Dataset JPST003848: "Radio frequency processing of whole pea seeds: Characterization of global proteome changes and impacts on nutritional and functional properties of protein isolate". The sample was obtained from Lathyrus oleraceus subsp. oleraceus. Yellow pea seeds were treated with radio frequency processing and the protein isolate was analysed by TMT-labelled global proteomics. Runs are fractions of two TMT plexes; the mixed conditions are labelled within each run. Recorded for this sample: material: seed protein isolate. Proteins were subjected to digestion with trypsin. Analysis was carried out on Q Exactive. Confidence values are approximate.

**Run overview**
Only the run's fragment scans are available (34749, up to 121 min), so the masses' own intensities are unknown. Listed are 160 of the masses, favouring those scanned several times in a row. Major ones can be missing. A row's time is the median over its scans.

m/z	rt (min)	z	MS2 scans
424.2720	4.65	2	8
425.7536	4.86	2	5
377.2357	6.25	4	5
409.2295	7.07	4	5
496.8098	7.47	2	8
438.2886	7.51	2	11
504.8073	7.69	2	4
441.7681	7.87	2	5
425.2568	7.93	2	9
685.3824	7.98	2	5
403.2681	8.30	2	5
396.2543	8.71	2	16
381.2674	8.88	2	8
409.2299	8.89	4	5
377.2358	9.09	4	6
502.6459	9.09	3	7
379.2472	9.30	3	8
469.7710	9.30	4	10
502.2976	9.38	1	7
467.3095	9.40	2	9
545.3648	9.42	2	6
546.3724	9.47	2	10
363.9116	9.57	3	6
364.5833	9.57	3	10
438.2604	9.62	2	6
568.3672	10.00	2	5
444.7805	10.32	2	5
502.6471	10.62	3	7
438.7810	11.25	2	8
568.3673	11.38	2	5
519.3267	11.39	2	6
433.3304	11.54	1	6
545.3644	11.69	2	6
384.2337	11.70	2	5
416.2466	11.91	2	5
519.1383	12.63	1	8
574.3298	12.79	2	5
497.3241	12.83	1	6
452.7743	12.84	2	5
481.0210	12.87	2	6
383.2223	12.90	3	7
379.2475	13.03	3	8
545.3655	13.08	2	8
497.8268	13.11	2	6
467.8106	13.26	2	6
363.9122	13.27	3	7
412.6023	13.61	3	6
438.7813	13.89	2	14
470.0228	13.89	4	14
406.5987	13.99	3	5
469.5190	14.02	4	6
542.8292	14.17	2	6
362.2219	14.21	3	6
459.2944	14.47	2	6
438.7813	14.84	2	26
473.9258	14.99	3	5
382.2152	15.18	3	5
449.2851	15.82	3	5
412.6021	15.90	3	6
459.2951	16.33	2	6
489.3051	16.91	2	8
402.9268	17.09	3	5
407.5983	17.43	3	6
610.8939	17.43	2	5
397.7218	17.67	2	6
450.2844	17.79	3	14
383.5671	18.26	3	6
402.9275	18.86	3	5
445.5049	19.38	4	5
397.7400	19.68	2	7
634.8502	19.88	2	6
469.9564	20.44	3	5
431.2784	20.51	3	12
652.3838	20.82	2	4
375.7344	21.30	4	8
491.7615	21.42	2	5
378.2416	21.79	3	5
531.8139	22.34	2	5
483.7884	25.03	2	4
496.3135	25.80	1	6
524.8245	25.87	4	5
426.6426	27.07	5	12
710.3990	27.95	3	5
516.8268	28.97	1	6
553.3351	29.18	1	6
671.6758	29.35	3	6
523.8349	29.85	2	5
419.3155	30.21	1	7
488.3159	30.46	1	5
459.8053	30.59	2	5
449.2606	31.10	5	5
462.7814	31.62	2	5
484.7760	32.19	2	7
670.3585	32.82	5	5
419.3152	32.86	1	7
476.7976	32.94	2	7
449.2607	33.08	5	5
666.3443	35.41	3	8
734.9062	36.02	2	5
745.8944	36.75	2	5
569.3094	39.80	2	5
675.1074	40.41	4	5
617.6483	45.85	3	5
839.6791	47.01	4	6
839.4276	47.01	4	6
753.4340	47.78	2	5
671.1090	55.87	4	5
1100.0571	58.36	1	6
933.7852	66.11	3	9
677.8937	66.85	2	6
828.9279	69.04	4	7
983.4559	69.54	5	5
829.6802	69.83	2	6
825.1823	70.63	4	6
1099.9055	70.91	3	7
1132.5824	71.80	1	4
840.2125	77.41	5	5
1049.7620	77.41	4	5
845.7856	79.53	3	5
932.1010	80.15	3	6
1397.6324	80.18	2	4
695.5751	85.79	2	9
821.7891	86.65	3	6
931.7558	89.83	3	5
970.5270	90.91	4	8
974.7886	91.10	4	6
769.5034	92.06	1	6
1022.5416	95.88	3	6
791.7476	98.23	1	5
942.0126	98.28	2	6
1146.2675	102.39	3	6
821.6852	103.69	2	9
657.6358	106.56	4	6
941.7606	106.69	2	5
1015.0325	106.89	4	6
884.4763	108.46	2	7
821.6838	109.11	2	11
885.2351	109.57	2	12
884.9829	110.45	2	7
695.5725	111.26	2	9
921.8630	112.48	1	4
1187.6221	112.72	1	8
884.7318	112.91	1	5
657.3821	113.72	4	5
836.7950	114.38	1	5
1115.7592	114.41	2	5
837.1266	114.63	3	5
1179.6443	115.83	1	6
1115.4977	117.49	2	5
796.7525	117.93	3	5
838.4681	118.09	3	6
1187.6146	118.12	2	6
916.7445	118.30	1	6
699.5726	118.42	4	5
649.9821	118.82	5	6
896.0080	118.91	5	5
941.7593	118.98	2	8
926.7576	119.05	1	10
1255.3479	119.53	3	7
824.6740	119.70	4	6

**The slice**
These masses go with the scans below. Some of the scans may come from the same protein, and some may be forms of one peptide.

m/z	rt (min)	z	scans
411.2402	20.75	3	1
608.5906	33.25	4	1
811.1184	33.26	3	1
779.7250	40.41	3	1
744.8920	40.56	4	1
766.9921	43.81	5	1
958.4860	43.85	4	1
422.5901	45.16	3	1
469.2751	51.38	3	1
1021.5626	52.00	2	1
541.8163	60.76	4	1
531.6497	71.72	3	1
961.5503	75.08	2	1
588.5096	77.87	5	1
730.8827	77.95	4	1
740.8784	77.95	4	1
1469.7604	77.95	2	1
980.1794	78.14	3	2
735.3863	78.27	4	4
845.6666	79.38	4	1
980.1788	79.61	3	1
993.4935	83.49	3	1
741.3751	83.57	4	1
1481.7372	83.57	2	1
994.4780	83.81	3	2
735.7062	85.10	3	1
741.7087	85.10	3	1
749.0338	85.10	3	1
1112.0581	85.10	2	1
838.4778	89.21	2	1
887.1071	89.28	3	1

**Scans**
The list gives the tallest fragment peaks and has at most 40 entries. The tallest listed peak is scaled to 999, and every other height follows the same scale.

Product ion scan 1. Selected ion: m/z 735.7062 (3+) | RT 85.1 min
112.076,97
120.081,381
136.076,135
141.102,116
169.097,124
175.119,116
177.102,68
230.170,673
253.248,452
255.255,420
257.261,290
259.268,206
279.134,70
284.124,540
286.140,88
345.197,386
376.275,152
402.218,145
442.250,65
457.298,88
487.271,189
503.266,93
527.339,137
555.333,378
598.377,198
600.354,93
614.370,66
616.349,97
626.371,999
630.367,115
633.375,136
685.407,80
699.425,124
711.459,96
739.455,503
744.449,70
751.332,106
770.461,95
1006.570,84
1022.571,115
Peaks accounted for:
- F immonium, 120.081
- tag ion, 230.170
- int PAD, 284.124
- int DLG, 286.140
- b1+, 345.197
- y1+, 376.275
- b2+, 442.250
- a3+, 527.339
- b3+, 555.333
- a4+, 598.377
- b4+, 626.371
- a5+, 711.459
- b5+, 739.455
- y4+, 751.332
- b8+, 1022.571
Possible peptides:
1. [+229.1629]-DPLAIPADLGFDED[-18.0106]C[+45.9877]K[+229.1629]	20%
2. [+229.1629]-DPLAIPADLGFD[-18.0106]EDC[+45.9877]K[+229.1629]	10%
3. [+229.1629]-DPLAIPADLGFDE[-18.0106]DC[+45.9877]K[+229.1629]	10%
4. something else	60%

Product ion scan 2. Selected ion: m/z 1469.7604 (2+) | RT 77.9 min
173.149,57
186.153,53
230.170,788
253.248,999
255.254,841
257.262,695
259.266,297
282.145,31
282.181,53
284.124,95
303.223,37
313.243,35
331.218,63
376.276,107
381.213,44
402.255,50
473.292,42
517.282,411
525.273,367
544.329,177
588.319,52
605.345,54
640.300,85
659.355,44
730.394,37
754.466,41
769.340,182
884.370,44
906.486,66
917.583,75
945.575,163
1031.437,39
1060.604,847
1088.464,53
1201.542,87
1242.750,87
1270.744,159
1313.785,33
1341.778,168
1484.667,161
Peaks accounted for:
- tag ion, 230.170
- int PLA, 282.181
- int PAD, 284.124
- a1+, 303.223
- b1+, 331.218
- y1+, 376.276
- b2+, 402.255
- b3+, 517.282
- y2+, 525.273
- int DAK[+229.1629], 544.329
- b4+, 588.319
- y3+, 640.300
- int DAK[+229.1629]D, 659.355
- y4+, 769.340
- y5+, 884.370
- a5+, 917.583
- b5+, 945.575
- y6+, 1031.437
- b6+, 1060.604
- y7+, 1088.464
- y8+, 1201.542
- a8+, 1242.750
- b8+, 1270.744
- a9+, 1313.785
- b9+, 1341.778
- y11+, 1484.667
Possible peptides:
1. [+229.1629]-TADAK[+229.1629]DPLAIPADLGFDEDC[+45.9877]K[+229.1629]	90%

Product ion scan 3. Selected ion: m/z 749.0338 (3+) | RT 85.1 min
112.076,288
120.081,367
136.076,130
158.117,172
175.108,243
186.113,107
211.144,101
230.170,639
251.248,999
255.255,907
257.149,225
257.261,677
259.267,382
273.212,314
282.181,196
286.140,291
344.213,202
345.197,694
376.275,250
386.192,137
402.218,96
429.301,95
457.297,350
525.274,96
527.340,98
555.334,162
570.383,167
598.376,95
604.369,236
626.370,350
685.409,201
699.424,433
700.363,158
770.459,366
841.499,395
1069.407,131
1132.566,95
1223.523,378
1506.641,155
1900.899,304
Peaks accounted for:
- F immonium, 120.081
- tag ion, 230.170
- int PLA, 282.181
- b1+, 345.197
- y1+, 376.275
- y2+, 525.274
- a3+, 527.340
- b3+, 555.334
- a4+, 598.376
- b4+, 626.370
- y11+, 1506.641
- y15+, 1900.899
Possible peptides:
1. (+229.16)-DPLAIPADLGFDEDC(+45.99)K(+229.16), carrying a sodium ion in place of a proton (+21.982 Da) at an undetermined site	40%
2. something else	60%

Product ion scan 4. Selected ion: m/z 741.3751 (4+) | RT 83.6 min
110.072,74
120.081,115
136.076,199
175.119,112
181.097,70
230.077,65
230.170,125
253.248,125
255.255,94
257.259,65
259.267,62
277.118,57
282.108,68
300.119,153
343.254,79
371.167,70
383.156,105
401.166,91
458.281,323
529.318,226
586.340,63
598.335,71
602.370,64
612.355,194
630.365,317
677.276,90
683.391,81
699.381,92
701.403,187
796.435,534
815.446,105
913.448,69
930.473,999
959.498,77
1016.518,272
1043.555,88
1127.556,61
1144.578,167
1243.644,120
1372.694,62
Peaks accounted for:
- F immonium, 120.081
- Y immonium, 136.076
- y1+, 175.119
- int ND, 230.077
- tag ion, 230.170
- int FE, 277.118
- int PSD-H2O, 282.108
- int PSD, 300.119
- b1+, 343.254
- int PSDT, 401.166
- b2+, 458.281
- b3+, 529.318
- y4+, 598.335
- a4+, 602.370
- b4-H2O+, 612.355
- b4+, 630.365
- int PSDTFE, 677.276
- b5-H2O+, 683.391
- y5+, 699.381
- b5+, 701.403
- y6+, 796.435
- b6+, 815.446
- b7-NH3+, 913.448
- b7+, 930.473
- y7+, 959.498
- y8+, 1016.518
- b8+, 1043.555
- y9-NH3+, 1127.556
- y9+, 1144.578
- y10+, 1243.644
- y11+, 1372.694
Possible peptides:
1. (+229.16)-LDATANDIPSDTFEVQGYPTLYFR	99%

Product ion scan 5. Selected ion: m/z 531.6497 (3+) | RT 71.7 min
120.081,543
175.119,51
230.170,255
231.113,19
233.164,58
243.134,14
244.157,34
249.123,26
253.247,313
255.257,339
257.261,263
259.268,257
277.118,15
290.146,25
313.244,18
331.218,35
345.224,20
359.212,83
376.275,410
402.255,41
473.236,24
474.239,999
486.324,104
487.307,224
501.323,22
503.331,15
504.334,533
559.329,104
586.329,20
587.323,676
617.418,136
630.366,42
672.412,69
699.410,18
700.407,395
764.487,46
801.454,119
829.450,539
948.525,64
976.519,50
Peaks accounted for:
- F immonium, 120.081
- tag ion, 230.170
- int IE, 243.134
- y2-NH3++, 244.157
- int EF-CO, 249.123
- int EF, 277.118
- a1+, 331.218
- b1+, 359.212
- y1+, 376.275
- b2+, 474.239
- y2-H2O+, 486.324
- y2-NH3+, 487.307
- y2+, 504.334
- a3+, 559.329
- b3+, 587.323
- y3+, 617.418
- a4+, 672.412
- b4+, 700.407
- y4+, 764.487
- a5+, 801.454
- b5+, 829.450
- a6+, 948.525
- b6+, 976.519
Possible peptides:
1. (+229.16)-EDIIEFIQK(+229.16)	99%

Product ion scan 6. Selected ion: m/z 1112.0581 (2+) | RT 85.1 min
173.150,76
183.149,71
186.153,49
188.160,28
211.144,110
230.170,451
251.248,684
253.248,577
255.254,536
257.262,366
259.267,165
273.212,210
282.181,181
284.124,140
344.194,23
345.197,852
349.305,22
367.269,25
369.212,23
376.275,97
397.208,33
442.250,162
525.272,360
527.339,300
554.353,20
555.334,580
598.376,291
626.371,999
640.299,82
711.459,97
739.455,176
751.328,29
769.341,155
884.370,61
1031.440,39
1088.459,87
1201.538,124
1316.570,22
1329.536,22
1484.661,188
Compared with scan 2, this peptide measures about 715.40 Da lighter. Shared peaks include scan 2's y2+, y3+, y4+, y5+, y6+, y7+, y8+ and y11+. Moved by the same mass: scan 2's b6+ to 345.197 (b1+ here), b8+ to 555.334 (b3+ here), b9+ to 626.371 (b4+ here).
Peaks accounted for:
- int PL-CO, 183.149
- int PL, 211.144
- tag ion, 230.170
- int PLA, 282.181
- int PAD, 284.124
- b1+, 345.197
- y1+, 376.275
- int IPAD, 397.208
- b2+, 442.250
- y2+, 525.272
- a3+, 527.339
- b3+, 555.334
- a4+, 598.376
- b4+, 626.371
- y3+, 640.299
- a5+, 711.459
- b5+, 739.455
- y4-H2O+, 751.328
- y4+, 769.341
- y5+, 884.370
- y6+, 1031.440
- y7+, 1088.459
- y8+, 1201.538
- y9+, 1316.570
- y11+, 1484.661
Possible peptides:
1. [+229.1629]-DPLAIPADLGFDEDC[+45.9877]K[+229.1629]	90%

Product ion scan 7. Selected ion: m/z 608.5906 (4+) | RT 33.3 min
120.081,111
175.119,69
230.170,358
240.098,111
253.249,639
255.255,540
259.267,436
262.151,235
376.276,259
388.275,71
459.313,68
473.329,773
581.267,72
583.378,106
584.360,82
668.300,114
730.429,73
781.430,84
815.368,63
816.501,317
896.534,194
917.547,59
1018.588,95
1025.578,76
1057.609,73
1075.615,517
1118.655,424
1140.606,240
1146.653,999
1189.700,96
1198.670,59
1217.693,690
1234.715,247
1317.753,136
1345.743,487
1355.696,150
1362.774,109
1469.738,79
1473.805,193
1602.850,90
Peaks accounted for:
- tag ion, 230.170
- y1+, 376.276
- y2+, 473.329
- y3-H2O+, 583.378
- y3-NH3+, 584.360
- y4+, 730.429
- b3+, 816.501
- b4+, 917.547
- b5+, 1018.588
- b6-H2O+, 1057.609
- b6+, 1075.615
- a7+, 1118.655
- b7+, 1146.653
- a8+, 1189.700
- b8+, 1217.693
- a9+, 1317.753
- b9+, 1345.743
- b10+, 1473.805
- b11+, 1602.850
Possible peptides:
1. (+229.16)-NK(+229.16)DTTGAAQQEVEQPK(+229.16)	99%
Probably mixed in: (+229.16)-K(+229.16)HGDEDTNNM(+15.99)FSGFDSR, 4+, precursor 608.54. Ions: y1+ 175.119, y2+ 262.151, y5+ 581.267, y6+ 668.300, y7+ 815.368, b4+ 896.534, b5+ 1025.578, b6+ 1140.606, b8+ 1355.696, b9+ 1469.738

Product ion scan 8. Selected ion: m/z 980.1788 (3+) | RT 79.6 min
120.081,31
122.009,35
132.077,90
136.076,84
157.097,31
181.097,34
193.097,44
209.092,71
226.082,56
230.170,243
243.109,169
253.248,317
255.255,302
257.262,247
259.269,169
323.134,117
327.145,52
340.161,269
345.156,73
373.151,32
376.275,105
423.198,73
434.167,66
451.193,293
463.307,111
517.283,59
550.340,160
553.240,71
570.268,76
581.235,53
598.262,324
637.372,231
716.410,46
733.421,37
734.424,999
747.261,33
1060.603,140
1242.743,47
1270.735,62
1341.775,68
Same neutral mass as scan 2, at another charge, but 2 min later. Recurring here: that scan's b3+, b6+, b8+, b9+ and y1+.
Peaks accounted for:
- F immonium, 120.081
- tag ion, 230.170
- y1+, 376.275
- b3+, 517.283
- b6+, 1060.603
- a8+, 1242.743
- b8+, 1270.735
- b9+, 1341.775
Possible peptides:
1. [+229.1629]-TADAK[+229.1629]DPLAIPADLGFDEDC[+45.9877]K[+229.1629]	90%

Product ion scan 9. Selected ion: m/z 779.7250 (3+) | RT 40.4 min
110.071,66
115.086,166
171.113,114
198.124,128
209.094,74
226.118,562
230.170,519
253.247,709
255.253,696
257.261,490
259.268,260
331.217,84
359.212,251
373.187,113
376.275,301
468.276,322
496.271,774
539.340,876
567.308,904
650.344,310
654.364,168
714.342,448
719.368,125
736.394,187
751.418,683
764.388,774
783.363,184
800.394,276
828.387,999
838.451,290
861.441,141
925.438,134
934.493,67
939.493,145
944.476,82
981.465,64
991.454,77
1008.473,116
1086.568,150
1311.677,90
Peaks accounted for:
- H immonium, 110.071
- int PQ-CO, 198.124
- int PQ, 226.118
- tag ion, 230.170
- a1+, 331.217
- b1+, 359.212
- int PQF, 373.187
- y1+, 376.275
- a2+, 468.276
- b2+, 496.271
- y2+, 539.340
- b3+, 567.308
- b4-CH4SO+, 650.344
- y3+, 654.364
- b4+, 714.342
- y4+, 751.418
- b5-CH4SO+, 764.388
- a5+, 800.394
- b5+, 828.387
- y5+, 838.451
- b6-CH4SO+, 861.441
- b6+, 925.438
- y6+, 939.493
- b7-H2O+, 1008.473
- y7+, 1086.568
- y9+, 1311.677
Possible peptides:
1. (+229.16)-EHAM(+15.99)NPTPQFTSPDYK(+229.16)	99%

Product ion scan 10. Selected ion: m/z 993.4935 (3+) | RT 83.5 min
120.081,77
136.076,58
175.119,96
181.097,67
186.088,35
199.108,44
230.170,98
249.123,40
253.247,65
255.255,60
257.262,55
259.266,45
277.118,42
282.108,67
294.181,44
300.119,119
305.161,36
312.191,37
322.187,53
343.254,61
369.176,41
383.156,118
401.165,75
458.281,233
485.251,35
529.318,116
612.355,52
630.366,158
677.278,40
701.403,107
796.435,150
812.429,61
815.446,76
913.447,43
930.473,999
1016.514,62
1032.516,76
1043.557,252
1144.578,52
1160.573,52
Peaks accounted for:
- F immonium, 120.081
- Y immonium, 136.076
- y1+, 175.119
- int PT-H2O, 181.097
- int AN, 186.088
- int PT, 199.108
- tag ion, 230.170
- int TF, 249.123
- int FE, 277.118
- int PTL-H2O, 294.181
- y2-NH3+, 305.161
- int PTL, 312.191
- y2+, 322.187
- b1+, 343.254
- b2+, 458.281
- y3+, 485.251
- b3+, 529.318
- b4-H2O+, 612.355
- b4+, 630.366
- b5+, 701.403
- y6+, 796.435
- b6+, 815.446
- b7-NH3+, 913.447
- b7+, 930.473
- y8+, 1016.514
- b8+, 1043.557
- y9+, 1144.578
Possible peptides:
1. (+229.16)-LDATANDIP(+15.99)SDTFEVQGYPTLYFR	45%
2. (+229.16)-LDATANDIPSDTFEVQGYP(+15.99)TLYFR	20%
3. something else	35%

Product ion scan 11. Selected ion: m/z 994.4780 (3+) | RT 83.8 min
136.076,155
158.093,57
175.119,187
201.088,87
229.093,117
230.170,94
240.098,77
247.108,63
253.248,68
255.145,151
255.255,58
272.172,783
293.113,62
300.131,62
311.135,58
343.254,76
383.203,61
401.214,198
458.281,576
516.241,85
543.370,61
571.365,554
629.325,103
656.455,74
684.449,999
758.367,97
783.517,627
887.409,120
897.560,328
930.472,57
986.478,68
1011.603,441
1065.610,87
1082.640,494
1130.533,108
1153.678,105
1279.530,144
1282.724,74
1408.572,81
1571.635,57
Peaks accounted for:
- Y immonium, 136.076
- y1-NH3+, 158.093
- y1+, 175.119
- int AE, 201.088
- int NN, 229.093
- tag ion, 230.170
- y2-NH3+, 255.145
- y2+, 272.172
- int YE, 293.113
- int NNA, 300.131
- b1+, 343.254
- y3-H2O+, 383.203
- y3+, 401.214
- b2+, 458.281
- y4+, 516.241
- a3+, 543.370
- b3+, 571.365
- y5+, 629.325
- a4+, 656.455
- b4+, 684.449
- y6+, 758.367
- b5+, 783.517
- y7+, 887.409
- b6+, 897.560
- y8+, 986.478
- b7+, 1011.603
- b8-NH3+, 1065.610
- b8+, 1082.640
- y10+, 1130.533
- b9+, 1153.678
- y11+, 1279.530
- b10+, 1282.724
- y12+, 1408.572
- y13+, 1571.635
Possible peptides:
1. [+229.1629]-IDILVNNAAEQYEC[+45.9877]GSVEEIDEPR	90%

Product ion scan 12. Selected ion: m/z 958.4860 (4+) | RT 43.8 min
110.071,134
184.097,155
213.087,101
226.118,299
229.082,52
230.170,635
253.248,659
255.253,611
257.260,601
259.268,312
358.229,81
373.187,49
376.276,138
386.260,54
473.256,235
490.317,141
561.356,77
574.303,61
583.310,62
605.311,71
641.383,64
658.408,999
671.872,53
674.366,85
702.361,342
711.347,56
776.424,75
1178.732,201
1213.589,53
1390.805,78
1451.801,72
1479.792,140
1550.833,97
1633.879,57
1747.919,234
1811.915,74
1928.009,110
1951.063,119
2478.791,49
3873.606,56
Peaks accounted for:
- H immonium, 110.071
- tag ion, 230.170
- b1+, 358.229
- int PQF, 373.187
- y1+, 376.276
- b2+, 473.256
- y2+, 490.317
- y3+, 561.356
- b3+, 574.303
- y4-NH3+, 641.383
- y4+, 658.408
- a4+, 674.366
- b4+, 702.361
- b10++, 711.347
- y6+, 1178.732
- b8+, 1213.589
- y8+, 1390.805
- y13+, 1951.063
Possible peptides:
1. (+229.16)-QDTQPGK(+100.02)EHAM(+15.99)NPTPQFTSPDYK(+229.16)PANK(+229.16)	60%
2. (+229.16)-QDTQPGK(+100.02)EHAMNP(+15.99)TPQFTSPDYK(+229.16)PANK(+229.16)	10%
3. something else	30%

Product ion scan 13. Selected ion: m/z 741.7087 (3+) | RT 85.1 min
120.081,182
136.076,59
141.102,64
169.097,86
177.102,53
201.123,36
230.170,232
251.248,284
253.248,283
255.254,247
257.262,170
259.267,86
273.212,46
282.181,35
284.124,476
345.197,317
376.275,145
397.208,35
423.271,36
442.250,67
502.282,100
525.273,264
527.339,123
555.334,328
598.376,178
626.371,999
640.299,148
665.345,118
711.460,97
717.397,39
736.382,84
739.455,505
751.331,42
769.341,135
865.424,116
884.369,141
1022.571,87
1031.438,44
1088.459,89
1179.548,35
Same neutral mass as scan 6, at another charge and at about the same time. Shared peaks include that scan's b5+, y1+, y2+, y3+, y4+, y5+, y6+ and y7+.
Peaks accounted for:
- F immonium, 120.081
- int PA-CO, 141.102
- int PA, 169.097
- tag ion, 230.170
- int PLA, 282.181
- int PAD, 284.124
- b1+, 345.197
- y1+, 376.275
- int IPAD, 397.208
- b2+, 442.250
- y2+, 525.273
- a3+, 527.339
- b3+, 555.334
- a4+, 598.376
- b4+, 626.371
- y3+, 640.299
- a5+, 711.460
- b5+, 739.455
- y4-H2O+, 751.331
- y4+, 769.341
- y5+, 884.369
- b8+, 1022.571
- y6+, 1031.438
- y7+, 1088.459
Possible peptides:
1. [+229.1629]-DPLAIPADLGFDEDC[+45.9877]K[+229.1629]	90%
Probably mixed in: (+229.16)-SNAYAEAGADVVFIDALGSVEEM(+15.99)K(+229.16), 4+, precursor 740.88. Ions: b3+ 502.282, b4+ 665.345, b5+ 736.382, b6+ 865.424, b10+ 1179.548

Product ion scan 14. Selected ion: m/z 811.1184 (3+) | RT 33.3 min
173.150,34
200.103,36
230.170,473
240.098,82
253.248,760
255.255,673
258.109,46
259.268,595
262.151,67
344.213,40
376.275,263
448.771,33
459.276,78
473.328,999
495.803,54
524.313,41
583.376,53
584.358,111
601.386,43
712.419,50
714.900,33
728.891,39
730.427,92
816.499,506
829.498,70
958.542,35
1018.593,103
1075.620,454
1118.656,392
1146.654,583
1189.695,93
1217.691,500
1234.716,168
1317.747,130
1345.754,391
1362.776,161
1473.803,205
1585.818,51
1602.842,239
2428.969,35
Same neutral mass as scan 7, in a different charge state and at about the same time. Shared peaks include scan 7's b7+, b8+, b9+, b10+, b11+, y1+, y2+ and y4+.
Peaks accounted for:
- int AQ, 200.103
- tag ion, 230.170
- int QE-H2O, 240.098
- int QE, 258.109
- b1+, 344.213
- y1+, 376.275
- b4++, 459.276
- y2+, 473.328
- y3-H2O+, 583.376
- y3-NH3+, 584.358
- y3+, 601.386
- y4-H2O+, 712.419
- b10-NH3++, 728.891
- y4+, 730.427
- b3+, 816.499
- y5+, 829.498
- y6+, 958.542
- b5+, 1018.593
- b6+, 1075.620
- a7+, 1118.656
- b7+, 1146.654
- a8+, 1189.695
- b8+, 1217.691
- a9+, 1317.747
- b9+, 1345.754
- b10+, 1473.803
- b11-NH3+, 1585.818
- b11+, 1602.842
Possible peptides:
1. (+229.16)-NK(+229.16)DTTGAAQQEVEQPK(+229.16)	99%

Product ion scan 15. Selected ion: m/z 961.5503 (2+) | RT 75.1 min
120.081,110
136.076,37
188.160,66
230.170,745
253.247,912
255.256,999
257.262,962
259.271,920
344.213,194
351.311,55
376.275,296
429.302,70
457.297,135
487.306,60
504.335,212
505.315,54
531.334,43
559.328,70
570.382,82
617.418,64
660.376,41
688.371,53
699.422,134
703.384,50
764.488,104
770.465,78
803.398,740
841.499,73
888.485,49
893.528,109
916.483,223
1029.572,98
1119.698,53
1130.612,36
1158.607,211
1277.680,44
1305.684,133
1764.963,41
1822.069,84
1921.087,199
Against scan 5, the neutral mass is about 329.16 Da heavier. The peaks in common include scan 5's y1+, y2+, y3+ and y4+. Moved by the same mass: scan 5's b1+ to 688.371 (b3+ here), b2+ to 803.398 (b4+ here), b3+ to 916.483 (b5+ here), b4+ to 1029.572 (b6+ here), b5+ to 1158.607 (b7+ here).
Peaks accounted for:
- F immonium, 120.081
- tag ion, 230.170
- y1+, 376.275
- y2-NH3+, 487.306
- y2+, 504.335
- a2+, 531.334
- b2+, 559.328
- y3+, 617.418
- a3+, 660.376
- b3+, 688.371
- y4+, 764.488
- b4+, 803.398
- a5+, 888.485
- y5+, 893.528
- b5+, 916.483
- b6+, 1029.572
- y7+, 1119.698
- a7+, 1130.612
- b7+, 1158.607
- a8+, 1277.680
- b8+, 1305.684
Possible peptides:
1. (+229.16)-TK(+100.02)EDIIEFIQK(+229.16)	90%

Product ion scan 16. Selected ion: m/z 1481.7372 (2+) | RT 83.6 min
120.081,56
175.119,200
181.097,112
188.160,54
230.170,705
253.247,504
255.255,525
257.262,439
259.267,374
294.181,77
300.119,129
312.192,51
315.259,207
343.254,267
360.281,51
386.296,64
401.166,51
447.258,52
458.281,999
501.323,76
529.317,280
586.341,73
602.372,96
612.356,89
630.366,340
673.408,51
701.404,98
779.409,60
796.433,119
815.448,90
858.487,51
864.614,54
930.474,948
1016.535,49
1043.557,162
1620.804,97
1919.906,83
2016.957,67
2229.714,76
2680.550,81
The same neutral mass as scan 4, in a different charge state and at about the same time. Shared peaks include scan 4's b3+, b4+, b5+, b6+, b7+, b8+, y1+ and y6+.
Peaks accounted for:
- F immonium, 120.081
- y1+, 175.119
- tag ion, 230.170
- int PTL-H2O, 294.181
- int PSD, 300.119
- int PTL, 312.192
- a1+, 315.259
- b1+, 343.254
- int PSDT, 401.166
- b2+, 458.281
- a3+, 501.323
- b3+, 529.317
- a4+, 602.372
- b4-H2O+, 612.356
- b4+, 630.366
- a5+, 673.408
- b5+, 701.404
- y6-NH3+, 779.409
- y6+, 796.433
- b6+, 815.448
- b7+, 930.474
- b8+, 1043.557
- y13+, 1620.804
- y16+, 1919.906
Possible peptides:
1. (+229.16)-LDATANDIPSDTFEVQGYPTLYFR	99%

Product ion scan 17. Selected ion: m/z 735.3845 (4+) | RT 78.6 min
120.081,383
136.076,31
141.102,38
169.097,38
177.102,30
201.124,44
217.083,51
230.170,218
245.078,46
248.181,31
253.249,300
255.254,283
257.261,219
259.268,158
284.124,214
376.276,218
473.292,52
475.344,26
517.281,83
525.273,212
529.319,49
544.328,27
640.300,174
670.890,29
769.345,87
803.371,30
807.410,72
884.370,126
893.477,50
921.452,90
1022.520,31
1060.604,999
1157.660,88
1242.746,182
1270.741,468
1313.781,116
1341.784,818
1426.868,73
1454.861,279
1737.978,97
Same neutral mass as scan 2, in a different charge state. Recurring here: scan 2's b6+, b8+, b9+, y1+, y2+, y3+, y4+ and y5+.
Peaks accounted for:
- F immonium, 120.081
- int PA-CO, 141.102
- int PA, 169.097
- int DE-CO, 217.083
- tag ion, 230.170
- int DE, 245.078
- int PAD, 284.124
- y1+, 376.276
- b5++, 473.292
- b3+, 517.281
- y2+, 525.273
- int DAK[+229.1629], 544.328
- y3+, 640.300
- y4+, 769.345
- y5+, 884.370
- b6+, 1060.604
- b7+, 1157.660
- a8+, 1242.746
- b8+, 1270.741
- a9+, 1313.781
- b9+, 1341.784
- a10+, 1426.868
- b10+, 1454.861
- b13+, 1737.978
Possible peptides:
1. [+229.1629]-TADAK[+229.1629]DPLAIPADLGFDEDC[+45.9877]K[+229.1629]	90%

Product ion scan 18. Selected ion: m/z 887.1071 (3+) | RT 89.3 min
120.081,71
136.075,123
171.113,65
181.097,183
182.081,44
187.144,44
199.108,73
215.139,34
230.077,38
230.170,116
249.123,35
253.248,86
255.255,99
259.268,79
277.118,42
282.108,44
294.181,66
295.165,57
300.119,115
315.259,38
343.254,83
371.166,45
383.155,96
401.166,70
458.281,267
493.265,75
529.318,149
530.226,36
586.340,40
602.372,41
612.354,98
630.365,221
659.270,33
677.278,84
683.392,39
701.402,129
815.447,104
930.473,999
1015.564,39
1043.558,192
Compared with scan 16, this peptide measures about 303.16 Da lighter. The peaks in common include scan 16's b1+, b2+, b3+, b4+, b5+, b6+, b7+ and b8+. Shifted by that mass: scan 16's y6+ to 493.265 (y4+ here).
Peaks accounted for:
- F immonium, 120.081
- Y immonium, 136.075
- int PT-CO, 171.113
- int PT-H2O, 181.097
- y1+, 182.081
- int TL-CO, 187.144
- int PT, 199.108
- int TL, 215.139
- int ND, 230.077
- tag ion, 230.170
- int TF, 249.123
- int FE, 277.118
- int PSD-H2O, 282.108
- y2+, 295.165
- int PSD, 300.119
- a1+, 315.259
- b1+, 343.254
- int PSDT, 401.166
- b2+, 458.281
- y4+, 493.265
- b3+, 529.318
- a4+, 602.372
- b4-H2O+, 612.354
- b4+, 630.365
- int PSDTFE, 677.278
- b5-H2O+, 683.392
- b5+, 701.402
- b6+, 815.447
- b7+, 930.473
- a8+, 1015.564
- b8+, 1043.558
Possible peptides:
1. (+229.16)-LDATANDIPSDTFEVQGYPTLY	99%

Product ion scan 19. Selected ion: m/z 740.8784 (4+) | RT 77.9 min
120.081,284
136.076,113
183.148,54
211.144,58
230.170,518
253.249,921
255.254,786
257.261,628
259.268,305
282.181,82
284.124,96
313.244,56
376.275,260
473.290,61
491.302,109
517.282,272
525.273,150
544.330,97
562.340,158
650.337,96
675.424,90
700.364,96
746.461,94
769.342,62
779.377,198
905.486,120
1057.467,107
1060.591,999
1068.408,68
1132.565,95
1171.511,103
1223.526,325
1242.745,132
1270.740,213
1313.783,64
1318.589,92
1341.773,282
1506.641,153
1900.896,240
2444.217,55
Peaks accounted for:
- F immonium, 120.081
- tag ion, 230.170
- int PLA, 282.181
- y1+, 376.275
- b5++, 473.290
- b3+, 517.282
- y2+, 525.273
- int DAK[+229.1629], 544.330
- y4+, 769.342
- a8+, 1242.745
- b8+, 1270.740
- a9+, 1313.783
- b9+, 1341.773
- y11+, 1506.641
- y15+, 1900.896
- y18+, 2444.217
Possible peptides:
1. (+229.16)-TADAK(+229.16)DPLAIPADLGFDEDC(+45.99)K(+229.16), carrying a sodium ion in place of a proton (+21.982 Da) at an undetermined site	40%
2. something else	60%

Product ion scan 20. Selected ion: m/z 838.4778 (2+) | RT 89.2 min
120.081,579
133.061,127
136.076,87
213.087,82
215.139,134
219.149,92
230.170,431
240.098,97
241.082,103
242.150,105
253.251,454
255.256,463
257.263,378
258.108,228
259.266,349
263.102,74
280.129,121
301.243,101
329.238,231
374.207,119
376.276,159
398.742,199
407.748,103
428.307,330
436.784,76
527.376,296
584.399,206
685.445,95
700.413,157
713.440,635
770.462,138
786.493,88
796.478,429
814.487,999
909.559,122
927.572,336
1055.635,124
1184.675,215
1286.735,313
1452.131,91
Peaks accounted for:
- F immonium, 120.081
- y1+, 133.061
- int TL, 215.139
- tag ion, 230.170
- int QE-H2O, 240.098
- int LQ, 242.150
- int QE, 258.108
- y2-NH3+, 263.102
- y2+, 280.129
- a1+, 301.243
- b1+, 329.238
- b2+, 428.307
- b3+, 527.376
- b4+, 584.399
- a5+, 685.445
- b5+, 713.440
- a6+, 786.493
- b6-H2O+, 796.478
- b6+, 814.487
- b7-H2O+, 909.559
- b7+, 927.572
- b8+, 1055.635
- b9+, 1184.675
Possible peptides:
1. (+229.16)-VVVGETLQEIVFN	99%

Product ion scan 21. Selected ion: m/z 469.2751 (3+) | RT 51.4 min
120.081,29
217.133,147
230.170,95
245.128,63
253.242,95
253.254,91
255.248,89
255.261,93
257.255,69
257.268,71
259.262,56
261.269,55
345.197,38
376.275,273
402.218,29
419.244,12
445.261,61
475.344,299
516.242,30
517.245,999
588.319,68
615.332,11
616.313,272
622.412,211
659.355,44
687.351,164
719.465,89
Peaks accounted for:
- F immonium, 120.081
- int PF-CO, 217.133
- tag ion, 230.170
- int PF, 245.128
- b1+, 345.197
- y1+, 376.275
- b2+, 402.218
- y2+, 475.344
- b3+, 517.245
- a4+, 588.319
- b4+, 616.313
- y3+, 622.412
- a5+, 659.355
- b5+, 687.351
- y4+, 719.465
Possible peptides:
1. (+229.16)-DGDVAPFVK(+229.16)	99%

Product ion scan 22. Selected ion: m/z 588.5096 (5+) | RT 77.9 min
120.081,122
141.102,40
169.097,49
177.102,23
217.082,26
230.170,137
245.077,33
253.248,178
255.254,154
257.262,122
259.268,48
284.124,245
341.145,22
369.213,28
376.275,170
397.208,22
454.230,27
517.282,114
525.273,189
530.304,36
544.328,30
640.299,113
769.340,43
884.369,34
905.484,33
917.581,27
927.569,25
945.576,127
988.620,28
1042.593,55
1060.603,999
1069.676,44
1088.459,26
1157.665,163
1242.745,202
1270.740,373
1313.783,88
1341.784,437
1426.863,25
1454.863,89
Same neutral mass as scan 17, in a different charge state. Recurring here: that scan's b8+, b9+, b10+, y1+, y2+, y3+, y4+ and y5+.
Peaks accounted for:
- F immonium, 120.081
- int PA-CO, 141.102
- int PA, 169.097
- int DE-CO, 217.082
- tag ion, 230.170
- int DE, 245.077
- int PAD, 284.124
- y1+, 376.275
- int DPLA, 397.208
- int PADLG, 454.230
- b3+, 517.282
- y2+, 525.273
- int DAK[+229.1629], 544.328
- y3+, 640.299
- y4+, 769.340
- y5+, 884.369
- a5+, 917.581
- b5-H2O+, 927.569
- b5+, 945.576
- b6-H2O+, 1042.593
- b6+, 1060.603
- y7+, 1088.459
- b7+, 1157.665
- a8+, 1242.745
- b8+, 1270.740
- a9+, 1313.783
- b9+, 1341.784
- a10+, 1426.863
- b10+, 1454.863
Possible peptides:
1. [+229.1629]-TADAK[+229.1629]DPLAIPADLGFDEDC[+45.9877]K[+229.1629]	90%

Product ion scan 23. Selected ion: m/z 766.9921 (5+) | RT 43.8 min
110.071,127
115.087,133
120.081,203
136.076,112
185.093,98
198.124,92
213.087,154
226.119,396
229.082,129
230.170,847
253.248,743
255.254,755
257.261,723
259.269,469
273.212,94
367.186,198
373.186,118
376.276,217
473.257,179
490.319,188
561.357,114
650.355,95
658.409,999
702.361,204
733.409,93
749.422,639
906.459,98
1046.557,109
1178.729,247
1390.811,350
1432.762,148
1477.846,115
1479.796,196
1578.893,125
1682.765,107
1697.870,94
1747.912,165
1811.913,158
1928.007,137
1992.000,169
Peaks accounted for:
- H immonium, 110.071
- F immonium, 120.081
- Y immonium, 136.076
- tag ion, 230.170
- int PQF, 373.186
- y1+, 376.276
- b2+, 473.257
- y2+, 490.319
- y3+, 561.357
- y4+, 658.409
- b4+, 702.361
- int PDYK(+229.16), 733.409
- y6+, 1178.729
- y8+, 1390.811
- y9+, 1477.846
- y10+, 1578.893
- b12+, 1682.765
Possible peptides:
1. (+229.16)-QDTQP(+15.99)GK(+100.02)EHAMNPTPQFTSPDYK(+229.16)PANK(+229.16)	30%
2. (+229.16)-QDTQPGK(+100.02)EHAM(+15.99)NPTPQFTSPDYK(+229.16)PANK(+229.16)	5%
3. something else	65%

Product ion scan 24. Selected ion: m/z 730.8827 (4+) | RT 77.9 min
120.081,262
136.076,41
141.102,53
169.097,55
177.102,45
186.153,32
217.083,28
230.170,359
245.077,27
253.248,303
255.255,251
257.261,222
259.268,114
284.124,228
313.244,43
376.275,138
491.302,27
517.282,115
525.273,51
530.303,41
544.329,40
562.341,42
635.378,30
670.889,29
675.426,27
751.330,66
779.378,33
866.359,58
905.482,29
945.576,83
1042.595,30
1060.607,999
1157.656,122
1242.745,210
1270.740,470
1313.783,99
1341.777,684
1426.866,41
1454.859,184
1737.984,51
Peaks accounted for:
- F immonium, 120.081
- int PA-CO, 141.102
- int PA, 169.097
- int DE-CO, 217.083
- tag ion, 230.170
- int DE, 245.077
- int PAD, 284.124
- y1+, 376.275
- b3+, 517.282
- y2+, 525.273
- int DAK[+229.1629], 544.329
- y4+, 751.330
- y5+, 866.359
- b5+, 945.576
- b6-H2O+, 1042.595
- b6+, 1060.607
- b7+, 1157.656
- a8+, 1242.745
- b8+, 1270.740
- a9+, 1313.783
- b9+, 1341.777
- a10+, 1426.866
- b10+, 1454.859
- b13+, 1737.984
Possible peptides:
1. [+229.1629]-TADAK[+229.1629]DPLAIPADLGFDED[-18.0106]C[+45.9877]K[+229.1629]	20%
2. [+229.1629]-TADAK[+229.1629]DPLAIPADLGFDE[-18.0106]DC[+45.9877]K[+229.1629]	10%
3. [+229.1629]-TADAK[+229.1629]DPLAIPADLGFD[-18.0106]EDC[+45.9877]K[+229.1629]	10%
4. something else	60%

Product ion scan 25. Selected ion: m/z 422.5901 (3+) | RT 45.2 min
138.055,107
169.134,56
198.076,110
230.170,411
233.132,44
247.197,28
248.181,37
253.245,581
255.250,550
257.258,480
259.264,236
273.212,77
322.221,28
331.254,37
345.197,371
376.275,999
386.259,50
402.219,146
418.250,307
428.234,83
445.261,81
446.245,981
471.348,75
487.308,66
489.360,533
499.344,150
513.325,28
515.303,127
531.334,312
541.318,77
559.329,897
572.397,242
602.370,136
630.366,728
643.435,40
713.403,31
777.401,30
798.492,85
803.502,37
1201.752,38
Peaks accounted for:
- tag ion, 230.170
- b1+, 345.197
- y1+, 376.275
- a2+, 418.250
- b2-H2O+, 428.234
- b2+, 446.245
- y2-H2O+, 471.348
- y2+, 489.360
- a3+, 531.334
- b3-H2O+, 541.318
- b3+, 559.329
- y3-CH4SO+, 572.397
- a4+, 602.370
- b4+, 630.366
- y4-CH4SO+, 643.435
- b5-CH4SO+, 713.403
- b5+, 777.401
Possible peptides:
1. (+229.16)-DTLAM(+15.99)IK(+229.16)	99%

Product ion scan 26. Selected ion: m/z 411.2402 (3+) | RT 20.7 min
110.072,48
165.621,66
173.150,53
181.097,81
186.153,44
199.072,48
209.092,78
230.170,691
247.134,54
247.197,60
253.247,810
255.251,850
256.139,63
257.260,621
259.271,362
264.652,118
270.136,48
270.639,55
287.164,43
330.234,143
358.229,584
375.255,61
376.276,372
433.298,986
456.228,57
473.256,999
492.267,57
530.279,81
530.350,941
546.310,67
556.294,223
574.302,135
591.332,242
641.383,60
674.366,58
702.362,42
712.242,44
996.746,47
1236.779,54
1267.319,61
Peaks accounted for:
- tag ion, 230.170
- a1+, 330.234
- b1+, 358.229
- y1+, 376.276
- y2+, 433.298
- b2-NH3+, 456.228
- b2+, 473.256
- y3+, 530.350
- a3+, 546.310
- b3-H2O+, 556.294
- b3+, 574.302
- y4-NH3+, 641.383
- a4+, 674.366
- b4+, 702.362
Possible peptides:
1. (+229.16)-QDTQPGK(+229.16)	99%

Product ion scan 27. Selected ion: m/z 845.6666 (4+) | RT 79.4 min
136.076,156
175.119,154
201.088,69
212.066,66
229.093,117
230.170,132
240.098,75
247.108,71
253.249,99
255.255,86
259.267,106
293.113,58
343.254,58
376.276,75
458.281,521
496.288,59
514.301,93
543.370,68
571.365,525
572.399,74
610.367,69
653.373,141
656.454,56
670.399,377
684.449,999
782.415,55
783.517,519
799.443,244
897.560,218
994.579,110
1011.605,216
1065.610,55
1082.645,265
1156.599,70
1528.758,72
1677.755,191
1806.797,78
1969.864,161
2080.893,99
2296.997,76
Compared with scan 11, the neutral mass is about 398.23 Da heavier. The peaks in common include that scan's b2+, b3+, b4+, b5+, b6+, b7+, b8+ and y1+. Shifted by that mass: scan 11's y2+ to 670.399 (y5+ here), y3+ to 799.443 (y6+ here), y6+ to 1156.599 (y9+ here), y10+ to 1528.758 (y13+ here), y11+ to 1677.755 (y14+ here).
Peaks accounted for:
- Y immonium, 136.076
- y1+, 175.119
- int AE, 201.088
- int NN, 229.093
- tag ion, 230.170
- int YE, 293.113
- b1+, 343.254
- b2+, 458.281
- int EPRL, 496.288
- a3+, 543.370
- b3+, 571.365
- y5-NH3+, 653.373
- a4+, 656.454
- y5+, 670.399
- b4+, 684.449
- y6-NH3+, 782.415
- b5+, 783.517
- y6+, 799.443
- b6+, 897.560
- b7-NH3+, 994.579
- b7+, 1011.605
- b8-NH3+, 1065.610
- b8+, 1082.645
- y9+, 1156.599
- y13+, 1528.758
- y14+, 1677.755
- y15+, 1806.797
- y16+, 1969.864
- y17-NH3+, 2080.893
Possible peptides:
1. [+229.1629]-IDILVNNAAEQYEC[+45.9877]GSVEEIDEPRLER	90%

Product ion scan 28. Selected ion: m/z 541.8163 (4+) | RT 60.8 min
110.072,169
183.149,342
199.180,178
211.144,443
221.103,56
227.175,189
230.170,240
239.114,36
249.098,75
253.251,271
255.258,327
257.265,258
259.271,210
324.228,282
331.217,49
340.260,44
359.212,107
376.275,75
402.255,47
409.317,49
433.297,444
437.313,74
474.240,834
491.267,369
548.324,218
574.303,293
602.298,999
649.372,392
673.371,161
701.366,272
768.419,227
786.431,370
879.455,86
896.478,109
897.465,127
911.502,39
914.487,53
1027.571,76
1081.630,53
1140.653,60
Peaks accounted for:
- H immonium, 110.072
- int PL-CO, 183.149
- int LI-CO, 199.180
- int PL, 211.144
- int HT-H2O, 221.103
- int LI, 227.175
- tag ion, 230.170
- int HT, 239.114
- int PLI, 324.228
- a1+, 331.217
- int LII, 340.260
- b1+, 359.212
- y1+, 376.275
- y2+, 433.297
- int PLII, 437.313
- b2+, 474.240
- y3+, 548.324
- a3+, 574.303
- b3+, 602.298
- y4+, 649.372
- a4+, 673.371
- b4+, 701.366
- y5-H2O+, 768.419
- y5+, 786.431
- y6-H2O+, 896.478
- y6-NH3+, 897.465
- b6+, 911.502
- y6+, 914.487
- y7+, 1027.571
- y8+, 1140.653
Possible peptides:
1. (+229.16)-EDQVPLIIIQHTDGK(+229.16)	99%

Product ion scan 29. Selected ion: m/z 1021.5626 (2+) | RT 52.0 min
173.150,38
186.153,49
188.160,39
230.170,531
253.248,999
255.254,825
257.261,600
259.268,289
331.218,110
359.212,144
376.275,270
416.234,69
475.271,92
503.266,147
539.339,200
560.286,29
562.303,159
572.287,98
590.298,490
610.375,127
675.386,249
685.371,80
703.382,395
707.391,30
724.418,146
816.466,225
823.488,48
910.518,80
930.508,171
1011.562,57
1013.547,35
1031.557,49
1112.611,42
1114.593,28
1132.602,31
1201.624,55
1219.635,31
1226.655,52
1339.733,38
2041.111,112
Peaks accounted for:
- tag ion, 230.170
- a1+, 331.218
- b1+, 359.212
- y1+, 376.275
- b2+, 416.234
- a3+, 475.271
- b3+, 503.266
- y2+, 539.339
- a4+, 562.303
- b4-H2O+, 572.287
- b4+, 590.298
- y3+, 610.375
- a5+, 675.386
- b5-H2O+, 685.371
- b5+, 703.382
- y4-NH3+, 707.391
- y4+, 724.418
- b6+, 816.466
- y5+, 823.488
- y6+, 910.518
- b7+, 930.508
- y7+, 1011.562
- b8-H2O+, 1013.547
- b8+, 1031.557
- y8+, 1112.611
- b9-H2O+, 1114.593
- b9+, 1132.602
- b10-H2O+, 1201.624
- b10+, 1219.635
- y9+, 1226.655
- y10+, 1339.733
Possible peptides:
1. (+229.16)-EGSSIINTTSVNAYK(+229.16)	99%

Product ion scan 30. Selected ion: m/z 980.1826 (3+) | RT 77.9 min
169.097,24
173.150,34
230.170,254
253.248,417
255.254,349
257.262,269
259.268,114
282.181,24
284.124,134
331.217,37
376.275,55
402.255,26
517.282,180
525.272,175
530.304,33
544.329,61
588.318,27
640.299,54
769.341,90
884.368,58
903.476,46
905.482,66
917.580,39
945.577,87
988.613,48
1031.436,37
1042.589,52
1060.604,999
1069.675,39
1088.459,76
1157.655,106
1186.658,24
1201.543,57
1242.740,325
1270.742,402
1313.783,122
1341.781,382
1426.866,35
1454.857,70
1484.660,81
Same precursor as scan 8, but 2 min earlier. The peaks in common include that scan's b3+, b6+, b8+, b9+ and y1+.
Peaks accounted for:
- int PA, 169.097
- tag ion, 230.170
- int PLA, 282.181
- int PAD, 284.124
- b1+, 331.217
- y1+, 376.275
- b2+, 402.255
- b3+, 517.282
- y2+, 525.272
- int DAK[+229.1629], 544.329
- b4+, 588.318
- y3+, 640.299
- y4+, 769.341
- y5+, 884.368
- a5+, 917.580
- b5+, 945.577
- y6+, 1031.436
- b6-H2O+, 1042.589
- b6+, 1060.604
- y7+, 1088.459
- b7+, 1157.655
- y8+, 1201.543
- a8+, 1242.740
- b8+, 1270.742
- a9+, 1313.783
- b9+, 1341.781
- a10+, 1426.866
- b10+, 1454.857
- y11+, 1484.660
Possible peptides:
1. [+229.1629]-TADAK[+229.1629]DPLAIPADLGFDEDC[+45.9877]K[+229.1629]	90%

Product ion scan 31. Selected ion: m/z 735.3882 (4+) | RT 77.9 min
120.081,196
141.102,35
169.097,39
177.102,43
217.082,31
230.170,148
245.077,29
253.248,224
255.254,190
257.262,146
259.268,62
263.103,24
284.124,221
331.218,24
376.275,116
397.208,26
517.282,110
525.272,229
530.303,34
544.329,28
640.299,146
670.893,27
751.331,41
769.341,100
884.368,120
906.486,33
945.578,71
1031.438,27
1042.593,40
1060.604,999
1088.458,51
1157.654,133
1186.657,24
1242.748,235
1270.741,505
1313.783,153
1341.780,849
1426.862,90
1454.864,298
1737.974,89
Same neutral mass as scan 30, in a different charge state and at about the same time. Recurring here: that scan's b10+, y1+, y2+, y3+, y4+, y5+, y6+ and y7+.
Peaks accounted for:
- F immonium, 120.081
- int PA-CO, 141.102
- int PA, 169.097
- int DE-CO, 217.082
- tag ion, 230.170
- int DE, 245.077
- int FD, 263.103
- int PAD, 284.124
- b1+, 331.218
- y1+, 376.275
- int DPLA, 397.208
- b3+, 517.282
- y2+, 525.272
- int DAK[+229.1629], 544.329
- y3+, 640.299
- y4-H2O+, 751.331
- y4+, 769.341
- y5+, 884.368
- b5+, 945.578
- y6+, 1031.438
- b6-H2O+, 1042.593
- b6+, 1060.604
- y7+, 1088.458
- b7+, 1157.654
- a8+, 1242.748
- b8+, 1270.741
- a9+, 1313.783
- b9+, 1341.780
- a10+, 1426.862
- b10+, 1454.864
- b13+, 1737.974
Possible peptides:
1. [+229.1629]-TADAK[+229.1629]DPLAIPADLGFDEDC[+45.9877]K[+229.1629]	90%

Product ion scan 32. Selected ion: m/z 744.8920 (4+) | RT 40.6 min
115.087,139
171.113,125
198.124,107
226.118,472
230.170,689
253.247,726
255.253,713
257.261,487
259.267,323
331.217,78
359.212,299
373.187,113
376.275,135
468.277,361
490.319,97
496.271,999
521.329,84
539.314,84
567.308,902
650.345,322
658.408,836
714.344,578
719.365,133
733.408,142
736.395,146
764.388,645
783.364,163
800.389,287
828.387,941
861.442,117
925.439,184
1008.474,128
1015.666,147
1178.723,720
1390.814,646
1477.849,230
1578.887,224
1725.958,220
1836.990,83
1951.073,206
Against scan 9, this peptide measures about 639.39 Da heavier. Shared peaks include that scan's b1+, b2+, b3+, b4+, b5+, b6+ and y1+. Shifted by that mass: scan 9's y2+ to 1178.723 (y6+ here), y4+ to 1390.814 (y8+ here), y5+ to 1477.849 (y9+ here), y6+ to 1578.887 (y10+ here), y7+ to 1725.958 (y11+ here).
Peaks accounted for:
- int PQ-CO, 198.124
- int PQ, 226.118
- tag ion, 230.170
- a1+, 331.217
- b1+, 359.212
- int PQF, 373.187
- y1+, 376.275
- a2+, 468.277
- y2+, 490.319
- b2+, 496.271
- int YK(+229.16), 521.329
- a3+, 539.314
- b3+, 567.308
- b4-CH4SO+, 650.345
- y4+, 658.408
- b4+, 714.344
- int PDYK(+229.16), 733.408
- b5-CH4SO+, 764.388
- a5+, 800.389
- b5+, 828.387
- b6-CH4SO+, 861.442
- b6+, 925.439
- b7-H2O+, 1008.474
- y5+, 1015.666
- y6+, 1178.723
- y8+, 1390.814
- y9+, 1477.849
- y10+, 1578.887
- y11+, 1725.958
- y12-NH3+, 1836.990
- y13+, 1951.073
Possible peptides:
1. (+229.16)-EHAM(+15.99)NPTPQFTSPDYK(+229.16)PANK(+229.16)	99%

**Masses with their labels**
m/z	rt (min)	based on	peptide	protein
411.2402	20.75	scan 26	(+229.16)-QDTQPGK(+229.16)	NADPH-dependent aldehyde reductase 1 (A0A9D4XPH4)
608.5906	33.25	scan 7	(+229.16)-NK(+229.16)DTTGAAQQEVEQPK(+229.16)	Protein disulfide-isomerase (A0A9D4WP68)
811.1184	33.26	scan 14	(+229.16)-NK(+229.16)DTTGAAQQEVEQPK(+229.16)	Protein disulfide-isomerase (A0A9D4WP68)
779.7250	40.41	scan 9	(+229.16)-EHAM(+15.99)NPTPQFTSPDYK(+229.16)	NADPH-dependent aldehyde reductase 1 (A0A9D4XPH4)
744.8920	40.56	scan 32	(+229.16)-EHAM(+15.99)NPTPQFTSPDYK(+229.16)PANK(+229.16)	NADPH-dependent aldehyde reductase 1 (A0A9D4XPH4)
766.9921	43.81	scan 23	(+229.16)-QDTQP(+15.99)GK(+100.02)EHAMNPTPQFTSPDYK(+229.16)PANK(+229.16) (only a guess)	NADPH-dependent aldehyde reductase 1 (A0A9D4XPH4), if the peptide is right
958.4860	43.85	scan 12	(+229.16)-QDTQPGK(+100.02)EHAM(+15.99)NPTPQFTSPDYK(+229.16)PANK(+229.16) (uncertain)	NADPH-dependent aldehyde reductase 1 (A0A9D4XPH4), if the peptide is right
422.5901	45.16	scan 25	(+229.16)-DTLAM(+15.99)IK(+229.16)	NADPH-dependent aldehyde reductase 1 (A0A9D4XPH4)
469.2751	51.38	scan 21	(+229.16)-DGDVAPFVK(+229.16)	Protein disulfide-isomerase (A0A9D4WP68)
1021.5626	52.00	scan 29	(+229.16)-EGSSIINTTSVNAYK(+229.16)	NADPH-dependent aldehyde reductase 1 (A0A9D4XPH4)
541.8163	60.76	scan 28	(+229.16)-EDQVPLIIIQHTDGK(+229.16)	Protein disulfide-isomerase (A0A9D4WP68)
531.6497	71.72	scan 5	(+229.16)-EDIIEFIQK(+229.16)	Protein disulfide-isomerase (A0A9D4WP68)
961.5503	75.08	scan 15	(+229.16)-TK(+100.02)EDIIEFIQK(+229.16)	Protein disulfide-isomerase (A0A9D4WP68)
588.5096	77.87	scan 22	[+229.1629]-TADAK[+229.1629]DPLAIPADLGFDEDC[+45.9877]K[+229.1629]	NADPH-dependent aldehyde reductase 1 (A0A9D4XPH4)
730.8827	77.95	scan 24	[+229.1629]-TADAK[+229.1629]DPLAIPADLGFDED[-18.0106]C[+45.9877]K[+229.1629] (only a guess)	NADPH-dependent aldehyde reductase 1 (A0A9D4XPH4), if the peptide is right
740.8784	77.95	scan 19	(+229.16)-TADAK(+229.16)DPLAIPADLGFDEDC(+45.99)K(+229.16) + a sodium ion in place of a proton (+21.982 Da) (site open) (only a guess)	NADPH-dependent aldehyde reductase 1 (A0A9D4XPH4), if the peptide is right
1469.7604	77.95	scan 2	[+229.1629]-TADAK[+229.1629]DPLAIPADLGFDEDC[+45.9877]K[+229.1629]	NADPH-dependent aldehyde reductase 1 (A0A9D4XPH4)
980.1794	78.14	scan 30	[+229.1629]-TADAK[+229.1629]DPLAIPADLGFDEDC[+45.9877]K[+229.1629]	NADPH-dependent aldehyde reductase 1 (A0A9D4XPH4)
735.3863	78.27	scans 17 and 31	[+229.1629]-TADAK[+229.1629]DPLAIPADLGFDEDC[+45.9877]K[+229.1629]	NADPH-dependent aldehyde reductase 1 (A0A9D4XPH4)
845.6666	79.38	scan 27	[+229.1629]-IDILVNNAAEQYEC[+45.9877]GSVEEIDEPRLER	NADPH-dependent aldehyde reductase 1 (A0A9D4XPH4)
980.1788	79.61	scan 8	[+229.1629]-TADAK[+229.1629]DPLAIPADLGFDEDC[+45.9877]K[+229.1629]	NADPH-dependent aldehyde reductase 1 (A0A9D4XPH4)
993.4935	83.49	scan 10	(+229.16)-LDATANDIP(+15.99)SDTFEVQGYPTLYFR (only a guess)	Protein disulfide-isomerase (A0A9D4WP68), if the peptide is right
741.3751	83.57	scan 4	(+229.16)-LDATANDIPSDTFEVQGYPTLYFR	Protein disulfide-isomerase (A0A9D4WP68)
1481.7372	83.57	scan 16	(+229.16)-LDATANDIPSDTFEVQGYPTLYFR	Protein disulfide-isomerase (A0A9D4WP68)
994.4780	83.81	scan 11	[+229.1629]-IDILVNNAAEQYEC[+45.9877]GSVEEIDEPR	NADPH-dependent aldehyde reductase 1 (A0A9D4XPH4)
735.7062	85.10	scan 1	[+229.1629]-DPLAIPADLGFDED[-18.0106]C[+45.9877]K[+229.1629] (only a guess)	NADPH-dependent aldehyde reductase 1 (A0A9D4XPH4), if the peptide is right
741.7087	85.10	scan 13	[+229.1629]-DPLAIPADLGFDEDC[+45.9877]K[+229.1629]	NADPH-dependent aldehyde reductase 1 (A0A9D4XPH4)
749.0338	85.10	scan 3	(+229.16)-DPLAIPADLGFDEDC(+45.99)K(+229.16) and a sodium ion in place of a proton (+21.982 Da), position not fixed by the fragments (only a guess)	NADPH-dependent aldehyde reductase 1 (A0A9D4XPH4), if the peptide is right
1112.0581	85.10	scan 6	[+229.1629]-DPLAIPADLGFDEDC[+45.9877]K[+229.1629]	NADPH-dependent aldehyde reductase 1 (A0A9D4XPH4)
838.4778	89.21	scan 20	(+229.16)-VVVGETLQEIVFN	Protein disulfide-isomerase (A0A9D4WP68)
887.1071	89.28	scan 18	(+229.16)-LDATANDIPSDTFEVQGYPTLY	Protein disulfide-isomerase (A0A9D4WP68)

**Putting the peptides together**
- Scans 2, 6, 8, 9, 11, 13, 17, 22, 25, 26, 27, 29, 30, 31 and 32: 9 peptides of NADPH-dependent aldehyde reductase 1 (KIW84_030484, A0A9D4XPH4). These scans cover residues 13-39, 84-90, 94-114, 127-153 and 175-189 of its 293 residues. Scans 1, 3, 12, 19, 23 and 24 may belong here too.
- Scans 4, 5, 7, 14, 15, 16, 18, 20, 21 and 28: 8 peptides of Protein disulfide-isomerase (KIW84_052612, A0A9D4WP68). These scans cover residues 322-336, 357-365, 379-391, 433-456 and 470-496 of its 510 residues. Scan 10 may belong here too.